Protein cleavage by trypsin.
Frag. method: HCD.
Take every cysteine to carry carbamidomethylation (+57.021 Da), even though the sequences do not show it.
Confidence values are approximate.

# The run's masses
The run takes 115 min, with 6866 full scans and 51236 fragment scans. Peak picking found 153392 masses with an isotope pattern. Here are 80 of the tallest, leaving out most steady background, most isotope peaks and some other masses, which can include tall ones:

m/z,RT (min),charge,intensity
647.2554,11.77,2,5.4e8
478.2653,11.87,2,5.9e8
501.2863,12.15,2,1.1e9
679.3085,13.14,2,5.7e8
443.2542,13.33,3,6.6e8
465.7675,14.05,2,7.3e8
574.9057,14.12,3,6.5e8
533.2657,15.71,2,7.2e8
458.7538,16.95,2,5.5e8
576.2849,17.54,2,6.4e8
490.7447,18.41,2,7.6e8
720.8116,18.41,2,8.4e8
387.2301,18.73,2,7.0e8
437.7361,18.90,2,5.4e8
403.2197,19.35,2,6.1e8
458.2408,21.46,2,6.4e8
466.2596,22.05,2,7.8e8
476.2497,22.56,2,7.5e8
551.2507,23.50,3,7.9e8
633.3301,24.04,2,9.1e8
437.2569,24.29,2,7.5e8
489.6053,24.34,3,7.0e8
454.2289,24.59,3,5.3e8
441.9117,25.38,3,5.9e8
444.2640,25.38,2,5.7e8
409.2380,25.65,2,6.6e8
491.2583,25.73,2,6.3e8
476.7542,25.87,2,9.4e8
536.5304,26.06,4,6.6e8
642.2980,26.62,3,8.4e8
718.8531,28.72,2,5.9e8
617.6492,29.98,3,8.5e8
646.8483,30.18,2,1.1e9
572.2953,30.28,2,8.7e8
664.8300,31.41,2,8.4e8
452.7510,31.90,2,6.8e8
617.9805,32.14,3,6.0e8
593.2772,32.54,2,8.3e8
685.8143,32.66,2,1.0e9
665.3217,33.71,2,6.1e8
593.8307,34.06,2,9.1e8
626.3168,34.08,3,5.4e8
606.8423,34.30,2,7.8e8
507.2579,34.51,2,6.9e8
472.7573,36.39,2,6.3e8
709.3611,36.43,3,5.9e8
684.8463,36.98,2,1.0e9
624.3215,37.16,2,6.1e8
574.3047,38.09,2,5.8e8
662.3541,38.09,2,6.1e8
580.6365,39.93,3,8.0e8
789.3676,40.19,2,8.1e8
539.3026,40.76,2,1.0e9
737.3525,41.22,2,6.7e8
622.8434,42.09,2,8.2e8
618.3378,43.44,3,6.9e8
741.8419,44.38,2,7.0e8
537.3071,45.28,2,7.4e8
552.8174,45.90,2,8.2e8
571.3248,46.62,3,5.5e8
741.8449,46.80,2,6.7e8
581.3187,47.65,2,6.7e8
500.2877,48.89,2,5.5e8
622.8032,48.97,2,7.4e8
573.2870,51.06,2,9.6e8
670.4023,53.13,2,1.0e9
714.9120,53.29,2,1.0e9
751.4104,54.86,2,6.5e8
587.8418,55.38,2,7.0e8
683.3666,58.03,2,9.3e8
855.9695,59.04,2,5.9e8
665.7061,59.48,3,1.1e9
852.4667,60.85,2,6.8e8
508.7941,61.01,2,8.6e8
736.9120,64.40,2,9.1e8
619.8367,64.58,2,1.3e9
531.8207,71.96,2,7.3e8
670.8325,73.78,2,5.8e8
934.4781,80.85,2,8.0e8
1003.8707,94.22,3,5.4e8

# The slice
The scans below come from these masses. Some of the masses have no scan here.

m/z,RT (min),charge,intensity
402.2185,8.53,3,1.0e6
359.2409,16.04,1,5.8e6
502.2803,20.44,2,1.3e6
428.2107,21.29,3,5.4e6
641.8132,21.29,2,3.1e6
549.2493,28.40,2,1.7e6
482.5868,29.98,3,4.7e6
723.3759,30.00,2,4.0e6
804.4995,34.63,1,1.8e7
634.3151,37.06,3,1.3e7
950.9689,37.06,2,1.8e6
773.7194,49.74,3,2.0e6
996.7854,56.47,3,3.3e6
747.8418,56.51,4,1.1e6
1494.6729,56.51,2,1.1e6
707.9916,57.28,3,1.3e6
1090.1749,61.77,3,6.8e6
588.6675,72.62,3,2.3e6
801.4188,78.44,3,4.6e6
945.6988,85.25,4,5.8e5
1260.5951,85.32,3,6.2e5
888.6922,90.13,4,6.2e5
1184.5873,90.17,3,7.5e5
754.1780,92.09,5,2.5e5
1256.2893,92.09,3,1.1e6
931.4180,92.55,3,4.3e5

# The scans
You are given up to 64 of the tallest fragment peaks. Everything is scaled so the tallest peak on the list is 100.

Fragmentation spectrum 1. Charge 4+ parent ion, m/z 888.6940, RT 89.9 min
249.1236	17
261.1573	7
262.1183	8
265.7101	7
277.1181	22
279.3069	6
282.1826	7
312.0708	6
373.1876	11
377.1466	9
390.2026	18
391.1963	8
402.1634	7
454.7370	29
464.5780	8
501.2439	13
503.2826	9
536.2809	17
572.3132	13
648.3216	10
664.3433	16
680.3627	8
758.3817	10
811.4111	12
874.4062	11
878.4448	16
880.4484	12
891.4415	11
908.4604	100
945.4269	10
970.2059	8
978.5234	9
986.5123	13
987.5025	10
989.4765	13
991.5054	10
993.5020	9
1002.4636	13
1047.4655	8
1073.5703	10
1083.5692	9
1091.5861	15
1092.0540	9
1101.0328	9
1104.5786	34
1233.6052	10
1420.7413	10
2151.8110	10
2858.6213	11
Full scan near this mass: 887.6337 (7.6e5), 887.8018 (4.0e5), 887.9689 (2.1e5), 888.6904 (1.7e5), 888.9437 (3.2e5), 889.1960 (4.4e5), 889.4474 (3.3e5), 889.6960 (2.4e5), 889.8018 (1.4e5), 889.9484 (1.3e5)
Fragment matches:
  261.1573 y2
  536.2809 y4
  664.3433 y5
  811.4111 y6
  908.4604 y7
  454.7370 y7^2+
  1233.6052 y10
  277.1181 b2
  390.2026 b3
  503.2826 b4
  1104.5786 b10
  391.1963 y3-NH3
  891.4415 y7-NH3
  572.3132 b5-H2O
  249.1236 a2
  262.1183 internal FN
  282.1826 internal PLA
  373.1876 internal PFQ
  402.1634 internal ADNT
  501.2439 internal PFQQ
Best candidate: FELLSLADNTVGWGPLASSSSADEPVPFQQFNK
Estimated probability: 0.90

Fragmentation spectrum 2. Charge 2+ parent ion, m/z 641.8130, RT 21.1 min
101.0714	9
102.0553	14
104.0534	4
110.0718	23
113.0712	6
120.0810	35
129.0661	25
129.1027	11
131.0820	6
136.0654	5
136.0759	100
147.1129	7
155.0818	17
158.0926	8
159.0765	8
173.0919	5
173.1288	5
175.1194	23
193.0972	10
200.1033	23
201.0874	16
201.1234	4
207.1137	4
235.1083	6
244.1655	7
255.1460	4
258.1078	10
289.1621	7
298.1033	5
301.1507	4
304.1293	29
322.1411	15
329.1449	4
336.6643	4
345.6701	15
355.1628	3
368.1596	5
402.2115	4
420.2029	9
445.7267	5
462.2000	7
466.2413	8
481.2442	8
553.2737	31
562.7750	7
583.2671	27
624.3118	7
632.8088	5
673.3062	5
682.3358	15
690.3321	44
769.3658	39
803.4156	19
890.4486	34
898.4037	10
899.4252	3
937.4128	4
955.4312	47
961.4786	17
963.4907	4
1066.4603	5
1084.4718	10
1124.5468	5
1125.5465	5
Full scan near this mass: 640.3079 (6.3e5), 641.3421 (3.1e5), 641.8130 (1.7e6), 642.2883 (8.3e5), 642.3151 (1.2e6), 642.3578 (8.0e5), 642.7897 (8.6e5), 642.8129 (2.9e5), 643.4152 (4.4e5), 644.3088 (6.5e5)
Fragment matches:
  175.1194 y1
  466.2413 y4
  553.2737 y5
  690.3321 y6
  345.6701 y6^2+
  803.4156 y7
  402.2115 y7^2+
  890.4486 y8
  445.7267 y8^2+
  961.4786 y9
  481.2442 y9^2+
  1124.5468 y10
  562.7750 y10^2+
  159.0765 b2
  322.1411 b3
  158.0926 y1-NH3
  673.3062 y6-NH3
  336.6643 y6-H2O^2+
  304.1293 b3-H2O
  462.2000 b5-H2O
  131.0820 a2
  632.8088 precursor-H2O^2+
  173.1288 internal SI-CO
  201.1234 internal SI
  207.1137 internal YA-CO
  235.1083 internal YA
  110.0718 Imm-H
  120.0810 Imm-F
  136.0759 Imm-Y
  1125.5465 y10 iso1
Best candidate: GTYASIHSSGFR
Estimated probability: 0.99
Probably mixed in: AGAEGESVYMNR [z=2] - b2 129.0661, b3 200.1033, y2 289.1621, b4 329.1449, y3 420.2029, y4 583.2671, y5 682.3358, y6 769.3658, y7 898.4037, y8 955.4312, y9 1084.4718

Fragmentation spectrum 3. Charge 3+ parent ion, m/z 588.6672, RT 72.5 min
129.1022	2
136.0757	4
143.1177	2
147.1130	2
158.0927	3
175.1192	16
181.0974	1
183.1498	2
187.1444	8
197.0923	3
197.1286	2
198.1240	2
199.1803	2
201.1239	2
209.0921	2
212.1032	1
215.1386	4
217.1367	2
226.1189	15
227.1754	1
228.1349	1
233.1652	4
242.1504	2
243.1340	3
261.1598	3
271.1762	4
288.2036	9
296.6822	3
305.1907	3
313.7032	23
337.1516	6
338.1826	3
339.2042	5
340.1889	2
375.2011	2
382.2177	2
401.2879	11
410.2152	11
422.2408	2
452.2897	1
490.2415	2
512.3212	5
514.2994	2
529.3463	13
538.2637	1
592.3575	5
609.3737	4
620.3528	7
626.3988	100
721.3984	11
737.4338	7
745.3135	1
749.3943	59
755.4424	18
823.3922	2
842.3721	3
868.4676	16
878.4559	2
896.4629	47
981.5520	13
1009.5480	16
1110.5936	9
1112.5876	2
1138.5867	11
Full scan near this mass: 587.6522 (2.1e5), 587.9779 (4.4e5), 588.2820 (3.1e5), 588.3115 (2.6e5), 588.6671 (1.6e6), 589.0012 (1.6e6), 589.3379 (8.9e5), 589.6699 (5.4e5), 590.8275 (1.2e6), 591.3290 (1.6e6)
Fragment matches:
  175.1192 y1
  288.2036 y2
  401.2879 y3
  529.3463 y4
  626.3988 y5
  313.7032 y5^2+
  755.4424 y6
  197.0923 b2
  410.2152 b4
  620.3528 b6
  749.3943 b7
  375.2011 b7^2+
  896.4629 b8
  1009.5480 b9
  1138.5867 b10
  158.0927 y1-NH3
  271.1762 y2-NH3
  512.3212 y4-NH3
  609.3737 y5-NH3
  305.1907 y5-NH3^2+
  737.4338 y6-H2O
  490.2415 b5-NH3
  878.4559 b8-H2O
  226.1189 a3
  382.2177 a4
  592.3575 a6
  721.3984 a7
  868.4676 a8
  981.5520 a9
  1110.5936 a10
  199.1803 internal IL-CO
  215.1386 internal LE-CO
  227.1754 internal IL
  233.1652 internal FL-CO
  242.1504 internal QI
  243.1340 internal LE
  261.1598 internal FL
  339.2042 internal PQI
  340.1889 internal PLE
  452.2897 internal PQIL
Best candidate: VN(-nh3)GRPLEFLEPQILR
Estimated probability: 0.70
Other possibilities: anything else, 0.30

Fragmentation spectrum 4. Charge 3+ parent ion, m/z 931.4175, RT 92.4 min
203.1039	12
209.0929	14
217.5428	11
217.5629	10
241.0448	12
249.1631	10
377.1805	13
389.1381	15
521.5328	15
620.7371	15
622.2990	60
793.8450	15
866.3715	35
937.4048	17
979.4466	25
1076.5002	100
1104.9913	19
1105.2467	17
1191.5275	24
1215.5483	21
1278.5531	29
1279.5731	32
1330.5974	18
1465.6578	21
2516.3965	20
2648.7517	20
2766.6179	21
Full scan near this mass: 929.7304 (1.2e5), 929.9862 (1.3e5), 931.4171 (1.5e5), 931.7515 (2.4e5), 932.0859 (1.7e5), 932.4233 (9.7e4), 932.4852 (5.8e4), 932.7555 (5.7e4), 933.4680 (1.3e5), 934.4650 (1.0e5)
Fragment matches:
  622.2990 y5
  866.3715 y7
  979.4466 y8
  1076.5002 y9
  1191.5275 y10
  1278.5531 y11
  209.0929 b2-H2O
  377.1805 b4-H2O
Best candidate: EPPAFGPMCDLLWSDPLEDFGNER
Estimated probability: 0.90

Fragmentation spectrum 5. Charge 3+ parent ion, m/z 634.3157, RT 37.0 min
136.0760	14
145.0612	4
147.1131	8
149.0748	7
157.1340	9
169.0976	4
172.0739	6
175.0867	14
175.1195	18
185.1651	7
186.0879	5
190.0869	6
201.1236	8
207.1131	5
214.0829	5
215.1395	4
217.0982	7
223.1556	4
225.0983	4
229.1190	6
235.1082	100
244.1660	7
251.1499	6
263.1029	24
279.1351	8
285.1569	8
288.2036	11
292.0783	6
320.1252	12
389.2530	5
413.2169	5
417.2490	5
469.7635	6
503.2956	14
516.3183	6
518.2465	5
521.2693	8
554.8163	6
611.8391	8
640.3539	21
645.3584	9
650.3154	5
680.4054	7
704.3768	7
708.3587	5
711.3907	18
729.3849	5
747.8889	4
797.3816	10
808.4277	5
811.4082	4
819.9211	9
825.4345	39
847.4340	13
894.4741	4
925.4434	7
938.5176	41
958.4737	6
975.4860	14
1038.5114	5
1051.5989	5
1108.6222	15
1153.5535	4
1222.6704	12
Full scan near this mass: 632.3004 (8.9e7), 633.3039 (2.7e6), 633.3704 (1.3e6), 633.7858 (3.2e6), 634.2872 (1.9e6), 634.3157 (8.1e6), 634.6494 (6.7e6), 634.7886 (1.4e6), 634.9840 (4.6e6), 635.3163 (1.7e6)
Fragment matches:
  175.1195 y1
  288.2036 y2
  389.2530 y3
  503.2956 y4
  640.3539 y5
  711.3907 y6
  825.4345 y7
  413.2169 y7^2+
  938.5176 y8
  469.7635 y8^2+
  1051.5989 y9
  1108.6222 y10
  554.8163 y10^2+
  1222.6704 y11
  611.8391 y11^2+
  704.3768 y13^2+
  747.8889 y14^2+
  819.9211 y16^2+
  263.1029 b2
  320.1252 b3
  811.4082 y16-NH3^2+
  235.1082 a2
  145.0612 internal GS
  172.0739 internal NG
  186.0879 internal GQ
  215.1395 internal TL
  285.1569 internal NGI
Best candidate: DFGSSGQNGIINAHNTLR
Estimated probability: 0.99

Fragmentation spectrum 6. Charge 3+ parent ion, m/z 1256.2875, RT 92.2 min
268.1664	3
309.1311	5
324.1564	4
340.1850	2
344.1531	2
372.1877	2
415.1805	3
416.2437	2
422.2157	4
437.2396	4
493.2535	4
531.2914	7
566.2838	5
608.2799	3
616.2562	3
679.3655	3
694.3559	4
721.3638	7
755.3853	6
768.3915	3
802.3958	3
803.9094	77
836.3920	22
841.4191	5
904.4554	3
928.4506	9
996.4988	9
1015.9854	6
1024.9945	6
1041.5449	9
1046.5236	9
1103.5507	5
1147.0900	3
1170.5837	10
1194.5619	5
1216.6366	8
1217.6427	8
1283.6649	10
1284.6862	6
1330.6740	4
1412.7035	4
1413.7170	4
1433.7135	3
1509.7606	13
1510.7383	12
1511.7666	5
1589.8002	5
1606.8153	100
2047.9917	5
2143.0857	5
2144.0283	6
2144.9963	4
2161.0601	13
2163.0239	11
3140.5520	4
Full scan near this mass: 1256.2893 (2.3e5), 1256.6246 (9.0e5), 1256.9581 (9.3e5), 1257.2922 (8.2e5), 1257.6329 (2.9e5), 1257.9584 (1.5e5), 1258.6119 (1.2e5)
Fragment matches:
  531.2914 y5
  694.3559 y6
  841.4191 y7
  928.4506 y8
  1041.5449 y9
  1170.5837 y10
  1283.6649 y11
  1412.7035 y12
  1509.7606 y13
  755.3853 y13^2+
  1606.8153 y14
  803.9094 y14^2+
  309.1311 b3
  422.2157 b4
  493.2535 b5
  608.2799 b6
  721.3638 b7
  836.3920 b8
  1046.5236 b10
  1103.5507 b11
  1216.6366 b12
  1330.6740 b13
  802.3958 b16^2+
  2161.0601 b21
  344.1531 y3-NH3
  1589.8002 y14-NH3
  2144.0283 b21-NH3
  268.1664 internal PLG
  324.1564 internal PPE
  340.1850 internal PEL
  372.1877 internal GINS
  415.1805 internal ADLD
  437.2396 internal IPPE
  566.2838 internal PPELE
  679.3655 internal PPELEL
  1217.6427 b12 iso1
  1413.7170 y12 iso1
Best candidate: GHNIADLDPLGINSADLDDTIPPELELSFYGLGER
Estimated probability: 0.99

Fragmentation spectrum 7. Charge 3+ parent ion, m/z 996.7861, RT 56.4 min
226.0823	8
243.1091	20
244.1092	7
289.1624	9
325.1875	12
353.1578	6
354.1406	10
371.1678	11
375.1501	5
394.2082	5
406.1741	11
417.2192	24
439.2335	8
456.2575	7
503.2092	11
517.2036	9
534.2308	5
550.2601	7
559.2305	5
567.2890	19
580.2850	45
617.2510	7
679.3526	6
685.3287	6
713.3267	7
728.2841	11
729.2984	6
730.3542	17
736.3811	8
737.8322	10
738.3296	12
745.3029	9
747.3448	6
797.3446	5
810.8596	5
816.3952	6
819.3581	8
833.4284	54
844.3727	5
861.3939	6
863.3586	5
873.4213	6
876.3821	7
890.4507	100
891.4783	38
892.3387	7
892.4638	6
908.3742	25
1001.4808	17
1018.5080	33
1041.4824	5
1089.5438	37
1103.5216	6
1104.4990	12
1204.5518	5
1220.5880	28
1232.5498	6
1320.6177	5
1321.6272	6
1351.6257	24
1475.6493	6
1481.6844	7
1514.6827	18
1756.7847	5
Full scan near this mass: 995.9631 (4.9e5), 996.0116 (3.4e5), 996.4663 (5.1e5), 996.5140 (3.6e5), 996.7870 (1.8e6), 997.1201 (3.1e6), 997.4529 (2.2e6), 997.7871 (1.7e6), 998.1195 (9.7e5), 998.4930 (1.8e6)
Fragment matches:
  289.1624 y2
  417.2192 y3
  580.2850 y4
  679.3526 y5
  736.3811 y6
  833.4284 y7
  890.4507 y8
  1018.5080 y9
  1089.5438 y10
  1220.5880 y11
  1351.6257 y12
  1514.6827 y13
  1756.7847 y15
  244.1092 b2
  375.1501 b3
  503.2092 b4
  617.2510 b5
  745.3029 b6
  908.3742 b7
  1104.4990 b9
  1232.5498 b10
  816.3952 y7-NH3
  873.4213 y8-NH3
  1001.4808 y9-NH3
  728.2841 b6-NH3
  1204.5518 a10
  243.1091 internal QN
  325.1875 internal PVQ
  371.1678 internal QNQ
  406.1741 internal NQY
  439.2335 internal PVQN
  534.2308 internal QNQY
  567.2890 internal PVQNQ
  730.3542 internal PVQNQY
Best candidate: WGMQNQYPVQNQYMMAQGPGVYQNR
Estimated probability: 0.99

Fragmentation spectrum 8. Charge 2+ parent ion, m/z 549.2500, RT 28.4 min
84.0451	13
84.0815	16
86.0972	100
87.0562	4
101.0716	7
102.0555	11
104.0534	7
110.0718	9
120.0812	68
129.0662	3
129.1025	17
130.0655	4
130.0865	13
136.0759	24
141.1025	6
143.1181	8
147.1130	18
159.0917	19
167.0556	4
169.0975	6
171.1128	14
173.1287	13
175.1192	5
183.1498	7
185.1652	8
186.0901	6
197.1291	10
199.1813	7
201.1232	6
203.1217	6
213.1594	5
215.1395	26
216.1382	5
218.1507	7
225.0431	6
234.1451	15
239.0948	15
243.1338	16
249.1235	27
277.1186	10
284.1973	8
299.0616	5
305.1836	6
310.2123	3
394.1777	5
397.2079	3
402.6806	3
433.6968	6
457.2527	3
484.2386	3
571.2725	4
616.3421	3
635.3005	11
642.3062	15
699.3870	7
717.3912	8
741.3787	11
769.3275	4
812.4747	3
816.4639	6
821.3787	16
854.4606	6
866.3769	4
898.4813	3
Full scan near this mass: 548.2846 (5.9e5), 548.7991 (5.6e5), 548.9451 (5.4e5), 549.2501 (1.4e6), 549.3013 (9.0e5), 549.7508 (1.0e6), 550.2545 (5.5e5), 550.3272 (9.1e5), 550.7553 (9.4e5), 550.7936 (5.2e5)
Fragment matches:
  147.1130 y1
  234.1451 y2
  305.1836 y3
  635.3005 y6
  821.3787 y7
  277.1186 b2
  129.1025 y1-H2O
  130.0865 y1-NH3
  402.6806 y7-NH3^2+
  249.1235 a2
  84.0451 Imm-E-H2O
  84.0815 Imm-K-NH3
  87.0562 Imm-N
  102.0555 Imm-E
  120.0812 Imm-F
  159.0917 Imm-W
Best candidate: FEWSNEASK
Estimated probability: 0.99

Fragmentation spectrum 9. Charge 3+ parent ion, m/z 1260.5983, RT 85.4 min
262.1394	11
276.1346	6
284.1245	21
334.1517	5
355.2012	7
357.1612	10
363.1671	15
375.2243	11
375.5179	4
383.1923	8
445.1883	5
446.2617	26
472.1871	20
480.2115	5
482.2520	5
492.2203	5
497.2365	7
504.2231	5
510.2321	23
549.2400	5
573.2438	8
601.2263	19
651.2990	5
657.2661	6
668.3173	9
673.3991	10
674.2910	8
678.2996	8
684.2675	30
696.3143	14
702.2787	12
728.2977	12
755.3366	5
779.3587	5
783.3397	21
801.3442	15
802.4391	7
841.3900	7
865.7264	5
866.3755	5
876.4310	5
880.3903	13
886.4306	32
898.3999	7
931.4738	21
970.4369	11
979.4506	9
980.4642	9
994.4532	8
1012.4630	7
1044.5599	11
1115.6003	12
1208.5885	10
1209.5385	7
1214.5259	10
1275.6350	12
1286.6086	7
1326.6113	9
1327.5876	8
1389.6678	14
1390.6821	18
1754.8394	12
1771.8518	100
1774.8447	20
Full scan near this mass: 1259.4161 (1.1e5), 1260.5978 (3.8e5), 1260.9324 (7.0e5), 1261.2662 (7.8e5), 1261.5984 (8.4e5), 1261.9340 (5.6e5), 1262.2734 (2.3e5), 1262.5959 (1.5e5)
Fragment matches:
  262.1394 y2
  375.2243 y3
  446.2617 y4
  673.3991 y6
  802.4391 y7
  931.4738 y8
  1044.5599 y9
  1115.6003 y10
  1275.6350 y11
  1389.6678 y12
  1771.8518 y16
  886.4306 y16^2+
  1286.6086 y23^2+
  363.1671 b3
  510.2321 b4
  696.3143 b5
  783.3397 b6
  1012.4630 b8
  1208.5885 b10
  1754.8394 y16-NH3
  492.2203 b4-H2O
  678.2996 b5-H2O
  866.3755 b7-H2O
  994.4532 b8-H2O
  668.3173 a5
  276.1346 internal FQ
  284.1245 internal PAD
  357.1612 internal PQM
  383.1923 internal VPAD
  445.1883 internal VNCA
  472.1871 internal PQMD
  497.2365 internal PADVN
  601.2263 internal PQMDE
  657.2661 internal PADVNC
  702.2787 internal PQMDET
  1390.6821 y12 iso1
Best candidate: SFQFWSTQPVPQMDETVPADVNCAIEENIALDK
Estimated probability: 0.99

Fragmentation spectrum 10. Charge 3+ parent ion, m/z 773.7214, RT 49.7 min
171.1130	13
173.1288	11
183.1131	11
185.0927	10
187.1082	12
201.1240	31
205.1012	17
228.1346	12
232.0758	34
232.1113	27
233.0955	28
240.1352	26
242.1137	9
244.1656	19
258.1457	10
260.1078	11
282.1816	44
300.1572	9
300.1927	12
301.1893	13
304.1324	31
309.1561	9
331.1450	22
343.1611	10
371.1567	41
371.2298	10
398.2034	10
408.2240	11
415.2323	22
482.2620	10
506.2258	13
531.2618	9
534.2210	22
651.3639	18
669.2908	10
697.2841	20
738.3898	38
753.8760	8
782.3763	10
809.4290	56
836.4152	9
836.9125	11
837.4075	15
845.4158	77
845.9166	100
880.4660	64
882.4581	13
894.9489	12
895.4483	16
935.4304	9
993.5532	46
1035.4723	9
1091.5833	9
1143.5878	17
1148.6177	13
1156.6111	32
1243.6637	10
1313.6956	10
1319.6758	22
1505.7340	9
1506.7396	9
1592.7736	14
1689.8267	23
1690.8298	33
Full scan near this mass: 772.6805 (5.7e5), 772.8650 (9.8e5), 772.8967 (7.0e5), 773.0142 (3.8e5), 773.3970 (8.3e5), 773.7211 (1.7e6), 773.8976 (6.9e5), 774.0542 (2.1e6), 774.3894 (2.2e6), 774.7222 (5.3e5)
Fragment matches:
  244.1656 y2
  301.1893 y3
  415.2323 y4
  651.3639 y6
  738.3898 y7
  809.4290 y8
  880.4660 y9
  993.5532 y10
  1156.6111 y11
  1319.6758 y12
  1505.7340 y14
  1592.7736 y15
  1689.8267 y16
  845.4158 y16^2+
  894.9489 y17^2+
  201.1240 b2
  300.1927 b3
  371.2298 b4
  531.2618 b5
  398.2034 y4-NH3
  836.4152 y16-H2O^2+
  836.9125 y16-NH3^2+
  183.1131 b2-H2O
  282.1816 b3-H2O
  173.1288 a2
  171.1130 internal VA
  185.0927 internal PS
  187.1082 internal SV
  232.0758 internal AC
  232.1113 internal CV-CO
  240.1352 internal SVA-H2O
  242.1137 internal PSG
  258.1457 internal SVA
  260.1078 internal CV
  331.1450 internal VAC
  371.1567 internal PSGE
  534.2210 internal PSGEY
  697.2841 internal PSGEYY
  837.4075 y16-NH3^2+ iso1
  845.9166 y16^2+ iso1
  895.4483 y17^2+ iso1
  1506.7396 y14 iso1
  1690.8298 y16 iso1
Best candidate: LSVACVPSGEYYLAASHVNGPK
Estimated probability: 0.99

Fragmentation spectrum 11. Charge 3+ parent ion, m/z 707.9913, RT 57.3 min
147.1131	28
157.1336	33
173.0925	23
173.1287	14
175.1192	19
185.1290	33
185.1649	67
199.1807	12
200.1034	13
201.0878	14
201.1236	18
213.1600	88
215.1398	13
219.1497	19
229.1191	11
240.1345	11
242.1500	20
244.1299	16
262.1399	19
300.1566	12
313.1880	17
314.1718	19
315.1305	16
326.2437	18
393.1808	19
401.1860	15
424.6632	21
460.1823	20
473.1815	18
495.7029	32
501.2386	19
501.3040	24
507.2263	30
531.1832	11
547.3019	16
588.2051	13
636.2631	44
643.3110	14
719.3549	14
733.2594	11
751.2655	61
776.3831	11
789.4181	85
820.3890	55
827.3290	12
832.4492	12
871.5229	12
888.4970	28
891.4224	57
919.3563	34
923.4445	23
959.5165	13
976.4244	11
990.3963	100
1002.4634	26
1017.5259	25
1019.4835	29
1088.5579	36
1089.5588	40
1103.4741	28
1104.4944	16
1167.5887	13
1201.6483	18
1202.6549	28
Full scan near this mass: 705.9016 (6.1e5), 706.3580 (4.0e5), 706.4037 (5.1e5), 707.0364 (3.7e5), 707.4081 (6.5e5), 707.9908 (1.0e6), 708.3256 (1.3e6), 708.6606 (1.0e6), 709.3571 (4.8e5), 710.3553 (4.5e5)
Fragment matches:
  147.1131 y1
  262.1399 y2
  393.1808 y3
  507.2263 y4
  636.2631 y5
  820.3890 y7
  891.4224 y8
  1019.4835 y9
  473.1815 b4
  751.2655 b6
  424.6632 b7^2+
  919.3563 b8
  460.1823 b8^2+
  990.3963 b9
  495.7029 b9^2+
  1103.4741 b10
  244.1299 y2-H2O
  1002.4634 y9-NH3
  501.2386 y9-H2O^2+
  733.2594 b6-H2O
  157.1336 internal AI-CO
  173.0925 internal AE-CO
  185.1290 internal AI
  200.1034 internal QA
  201.0878 internal AE
  240.1345 internal PAA
  242.1500 internal IQ
  313.1880 internal AIQ
  314.1718 internal IAE
  315.1305 internal AEN
  531.1832 internal HDYD
Best candidate: YGHDYDPAAIQAIAENMDK
Estimated probability: 0.99

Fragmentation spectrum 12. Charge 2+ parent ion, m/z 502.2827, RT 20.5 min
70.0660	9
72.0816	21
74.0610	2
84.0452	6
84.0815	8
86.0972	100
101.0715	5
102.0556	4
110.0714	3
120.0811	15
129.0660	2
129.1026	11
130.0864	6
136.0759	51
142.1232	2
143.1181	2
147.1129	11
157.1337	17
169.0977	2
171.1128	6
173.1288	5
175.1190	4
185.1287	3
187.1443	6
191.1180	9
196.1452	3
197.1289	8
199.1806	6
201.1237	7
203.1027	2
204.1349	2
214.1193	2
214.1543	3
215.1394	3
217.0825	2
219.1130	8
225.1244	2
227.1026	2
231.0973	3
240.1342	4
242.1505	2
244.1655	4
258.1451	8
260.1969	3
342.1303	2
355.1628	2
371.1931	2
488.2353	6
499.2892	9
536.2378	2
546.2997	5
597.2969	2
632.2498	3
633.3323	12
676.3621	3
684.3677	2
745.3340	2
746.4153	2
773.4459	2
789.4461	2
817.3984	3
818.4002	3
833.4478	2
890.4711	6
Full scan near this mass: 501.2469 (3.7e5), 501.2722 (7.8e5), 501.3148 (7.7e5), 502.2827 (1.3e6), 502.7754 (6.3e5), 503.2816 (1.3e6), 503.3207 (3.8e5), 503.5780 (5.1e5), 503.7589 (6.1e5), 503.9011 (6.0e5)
Fragment matches:
  175.1190 y1
  546.2997 y5
  633.3323 y6
  746.4153 y7
  833.4478 y8
  171.1128 b2
  258.1451 b3
  240.1342 b3-H2O
  143.1181 a2
  72.0816 Imm-V
  86.0972 Imm-L/I
Best candidate: GISISSANVR
Estimated probability: 0.35
Other possibilities: LGSLSSQVGR, 0.30; anything else, 0.35
Another sequence also explains some of the peaks.

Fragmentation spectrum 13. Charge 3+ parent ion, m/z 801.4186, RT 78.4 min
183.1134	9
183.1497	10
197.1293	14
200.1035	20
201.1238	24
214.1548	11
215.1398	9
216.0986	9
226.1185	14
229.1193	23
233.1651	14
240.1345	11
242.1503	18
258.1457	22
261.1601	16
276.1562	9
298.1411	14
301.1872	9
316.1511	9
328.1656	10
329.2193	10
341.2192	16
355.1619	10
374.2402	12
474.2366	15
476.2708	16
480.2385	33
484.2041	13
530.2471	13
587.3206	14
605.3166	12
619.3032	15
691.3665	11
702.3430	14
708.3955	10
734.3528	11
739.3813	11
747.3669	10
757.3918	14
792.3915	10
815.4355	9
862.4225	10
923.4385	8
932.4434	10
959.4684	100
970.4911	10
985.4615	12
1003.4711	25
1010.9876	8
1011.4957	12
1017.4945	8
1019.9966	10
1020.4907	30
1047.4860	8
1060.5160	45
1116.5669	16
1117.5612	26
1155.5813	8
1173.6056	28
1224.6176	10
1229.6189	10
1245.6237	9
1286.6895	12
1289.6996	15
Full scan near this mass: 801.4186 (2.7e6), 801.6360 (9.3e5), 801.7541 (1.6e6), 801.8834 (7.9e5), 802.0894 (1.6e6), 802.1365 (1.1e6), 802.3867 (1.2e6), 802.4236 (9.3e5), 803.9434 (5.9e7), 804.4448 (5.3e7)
Fragment matches:
  276.1562 y2
  476.2708 y4
  605.3166 y5
  734.3528 y6
  862.4225 y7
  959.4684 y8
  480.2385 y8^2+
  1060.5160 y9
  1173.6056 y10
  1286.6895 y11
  229.1193 b2
  316.1511 b3
  530.2471 b5
  1003.4711 b9
  1116.5669 b10
  258.1457 y2-H2O
  1155.5813 y10-H2O
  298.1411 b3-H2O
  985.4615 b9-H2O
  201.1238 a2
  197.1293 internal LT-H2O
  215.1398 internal LT
  226.1185 internal PQ
  355.1619 internal PQE
  474.2366 internal PFTQ
  484.2041 internal PQEE
  587.3206 internal PFTQL
Best candidate: IDSVDPFTQLLLTPQEESIEK
Estimated probability: 0.99
Probably mixed in: QLVVMGEMNYGENTIHININGQQSQEQK [z=4] - b2 242.1503, b3 341.2192, y5 619.3032, y6 747.3669, b7 757.3918, y8 932.4434

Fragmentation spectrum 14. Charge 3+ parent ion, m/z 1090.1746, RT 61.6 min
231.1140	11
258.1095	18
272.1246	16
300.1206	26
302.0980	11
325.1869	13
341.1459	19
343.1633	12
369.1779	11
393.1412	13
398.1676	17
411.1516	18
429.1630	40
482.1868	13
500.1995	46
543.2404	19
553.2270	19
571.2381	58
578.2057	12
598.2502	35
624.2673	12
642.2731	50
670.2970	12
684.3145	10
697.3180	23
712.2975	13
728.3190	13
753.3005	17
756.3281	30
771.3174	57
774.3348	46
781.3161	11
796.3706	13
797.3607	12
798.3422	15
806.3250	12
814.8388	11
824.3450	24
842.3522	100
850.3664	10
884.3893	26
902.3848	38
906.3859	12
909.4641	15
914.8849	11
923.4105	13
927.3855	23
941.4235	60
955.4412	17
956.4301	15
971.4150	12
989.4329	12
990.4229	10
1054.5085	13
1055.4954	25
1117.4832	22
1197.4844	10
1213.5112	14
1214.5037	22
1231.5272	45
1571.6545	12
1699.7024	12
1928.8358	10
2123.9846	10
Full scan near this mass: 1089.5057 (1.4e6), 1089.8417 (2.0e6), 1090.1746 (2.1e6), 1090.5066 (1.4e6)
Fragment matches:
  578.2057 b5
  774.3348 b7
  902.3848 b8
  989.4329 b9
  1117.4832 b10
  1231.5272 b11
  1571.6545 b14
  1699.7024 b16
  756.3281 b7-H2O
  884.3893 b8-H2O
  971.4150 b9-H2O
  1213.5112 b11-H2O
  1214.5037 b11-NH3
  258.1095 internal EGA
  272.1246 internal EAA
  300.1206 internal PDS
  302.0980 internal EDG
  325.1869 internal PVQ
  341.1459 internal PNE
  343.1633 internal EAAA
  369.1779 internal DGPV
  398.1676 internal PNEG
  429.1630 internal PDSE
  500.1995 internal PDSEA
  571.2381 internal PDSEAA
  598.2502 internal PNEGAE
Best candidate: EFEDGPVQSQNPNEGAEVVIPDSEAAAEAVPA via the M+2 peak
Estimated probability: 0.90

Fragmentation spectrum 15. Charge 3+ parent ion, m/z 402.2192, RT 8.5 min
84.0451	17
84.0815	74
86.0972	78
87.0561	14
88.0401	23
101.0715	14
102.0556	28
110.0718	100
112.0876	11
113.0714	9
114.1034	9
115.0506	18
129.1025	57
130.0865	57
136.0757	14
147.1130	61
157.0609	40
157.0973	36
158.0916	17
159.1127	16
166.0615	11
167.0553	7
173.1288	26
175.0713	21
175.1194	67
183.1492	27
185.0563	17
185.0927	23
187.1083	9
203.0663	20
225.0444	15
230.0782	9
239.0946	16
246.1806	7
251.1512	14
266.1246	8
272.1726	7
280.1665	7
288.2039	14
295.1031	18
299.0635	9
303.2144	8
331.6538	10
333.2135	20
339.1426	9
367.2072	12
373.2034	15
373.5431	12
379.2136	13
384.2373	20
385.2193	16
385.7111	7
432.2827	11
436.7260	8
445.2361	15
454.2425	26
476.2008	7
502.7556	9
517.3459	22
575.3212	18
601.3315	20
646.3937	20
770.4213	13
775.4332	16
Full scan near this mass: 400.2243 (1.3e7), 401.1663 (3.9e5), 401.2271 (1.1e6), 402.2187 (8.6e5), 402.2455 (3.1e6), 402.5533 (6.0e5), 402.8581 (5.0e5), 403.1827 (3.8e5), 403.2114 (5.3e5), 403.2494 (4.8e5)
Fragment matches:
  147.1130 y1
  246.1806 y2
  333.2135 y3
  432.2827 y4
  770.4213 y7
  385.7111 y7^2+
  454.2425 y8^2+
  185.0927 b2
  436.7260 b8^2+
  129.1025 y1-H2O
  130.0865 y1-NH3
  445.2361 y8-H2O^2+
  280.1665 b3-H2O
  157.0973 a2
  339.1426 internal HSN
  476.2008 internal HSNH
  84.0815 Imm-K-NH3
  86.0972 Imm-L/I
  87.0561 Imm-N
  110.0718 Imm-H
Best candidate: SPIHSNHVSVK
Estimated probability: 0.99

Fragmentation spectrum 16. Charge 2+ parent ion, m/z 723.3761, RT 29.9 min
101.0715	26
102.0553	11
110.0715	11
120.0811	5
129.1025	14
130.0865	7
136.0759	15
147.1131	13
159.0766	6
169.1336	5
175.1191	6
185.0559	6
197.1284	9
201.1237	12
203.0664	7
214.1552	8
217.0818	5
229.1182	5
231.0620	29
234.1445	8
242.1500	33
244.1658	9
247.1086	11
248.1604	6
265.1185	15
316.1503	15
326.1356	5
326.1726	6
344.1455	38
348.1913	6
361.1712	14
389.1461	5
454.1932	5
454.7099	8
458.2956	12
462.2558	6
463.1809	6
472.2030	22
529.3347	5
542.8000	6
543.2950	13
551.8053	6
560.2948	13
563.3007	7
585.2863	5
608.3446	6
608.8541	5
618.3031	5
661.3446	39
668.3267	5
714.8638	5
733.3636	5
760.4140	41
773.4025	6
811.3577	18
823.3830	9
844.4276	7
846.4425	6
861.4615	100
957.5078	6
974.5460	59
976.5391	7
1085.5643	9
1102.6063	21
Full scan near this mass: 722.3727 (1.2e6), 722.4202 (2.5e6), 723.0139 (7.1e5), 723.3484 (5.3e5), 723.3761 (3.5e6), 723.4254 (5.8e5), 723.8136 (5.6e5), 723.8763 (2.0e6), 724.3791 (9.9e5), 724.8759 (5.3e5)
Fragment matches:
  147.1131 y1
  244.1658 y2
  560.2948 y4
  661.3446 y5
  760.4140 y6
  861.4615 y7
  974.5460 y8
  1102.6063 y9
  551.8053 y9^2+
  608.3446 y10^2+
  231.0620 b2
  344.1455 b3
  472.2030 b4
  585.2863 b5
  129.1025 y1-H2O
  130.0865 y1-NH3
  844.4276 y7-NH3
  542.8000 y9-H2O^2+
  543.2950 y9-NH3^2+
  326.1356 b3-H2O
  454.1932 b4-H2O
  668.3267 b6-H2O
  203.0664 a2
  316.1503 a3
  714.8638 precursor-NH3^2+
  201.1237 internal TV
  214.1552 internal LQ-CO
  229.1182 internal DL
  242.1500 internal LQ
  101.0715 Imm-Q
Best candidate: DDLQLTVTCRPK
Estimated probability: 0.99

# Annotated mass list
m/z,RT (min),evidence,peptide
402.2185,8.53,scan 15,SPIHSNHVSVK
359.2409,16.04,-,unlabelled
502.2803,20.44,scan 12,GISISSANVR (only a guess)
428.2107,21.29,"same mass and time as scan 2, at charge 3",GTYASIHSSGFR
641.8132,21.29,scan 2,GTYASIHSSGFR
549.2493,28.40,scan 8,FEWSNEASK
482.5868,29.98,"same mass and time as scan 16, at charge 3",DDLQLTVTCRPK
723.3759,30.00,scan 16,DDLQLTVTCRPK
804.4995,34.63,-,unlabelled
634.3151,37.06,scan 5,DFGSSGQNGIINAHNTLR
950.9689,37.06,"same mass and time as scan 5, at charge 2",DFGSSGQNGIINAHNTLR
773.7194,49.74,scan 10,LSVACVPSGEYYLAASHVNGPK
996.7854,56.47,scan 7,WGMQNQYPVQNQYMMAQGPGVYQNR
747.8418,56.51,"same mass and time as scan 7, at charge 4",WGMQNQYPVQNQYMMAQGPGVYQNR
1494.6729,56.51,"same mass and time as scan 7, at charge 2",WGMQNQYPVQNQYMMAQGPGVYQNR
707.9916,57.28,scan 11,YGHDYDPAAIQAIAENMDK
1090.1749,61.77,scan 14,EFEDGPVQSQNPNEGAEVVIPDSEAAAEAVPA via the M+2 peak
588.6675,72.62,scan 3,VN(-nh3)GRPLEFLEPQILR (uncertain)
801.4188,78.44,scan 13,IDSVDPFTQLLLTPQEESIEK
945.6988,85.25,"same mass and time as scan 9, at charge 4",SFQFWSTQPVPQMDETVPADVNCAIEENIALDK
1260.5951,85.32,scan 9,SFQFWSTQPVPQMDETVPADVNCAIEENIALDK
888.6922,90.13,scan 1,FELLSLADNTVGWGPLASSSSADEPVPFQQFNK
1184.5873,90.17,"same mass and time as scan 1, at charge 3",FELLSLADNTVGWGPLASSSSADEPVPFQQFNK
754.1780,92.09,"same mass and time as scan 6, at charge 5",GHNIADLDPLGINSADLDDTIPPELELSFYGLGER
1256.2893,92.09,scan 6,GHNIADLDPLGINSADLDDTIPPELELSFYGLGER
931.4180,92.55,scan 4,EPPAFGPMCDLLWSDPLEDFGNER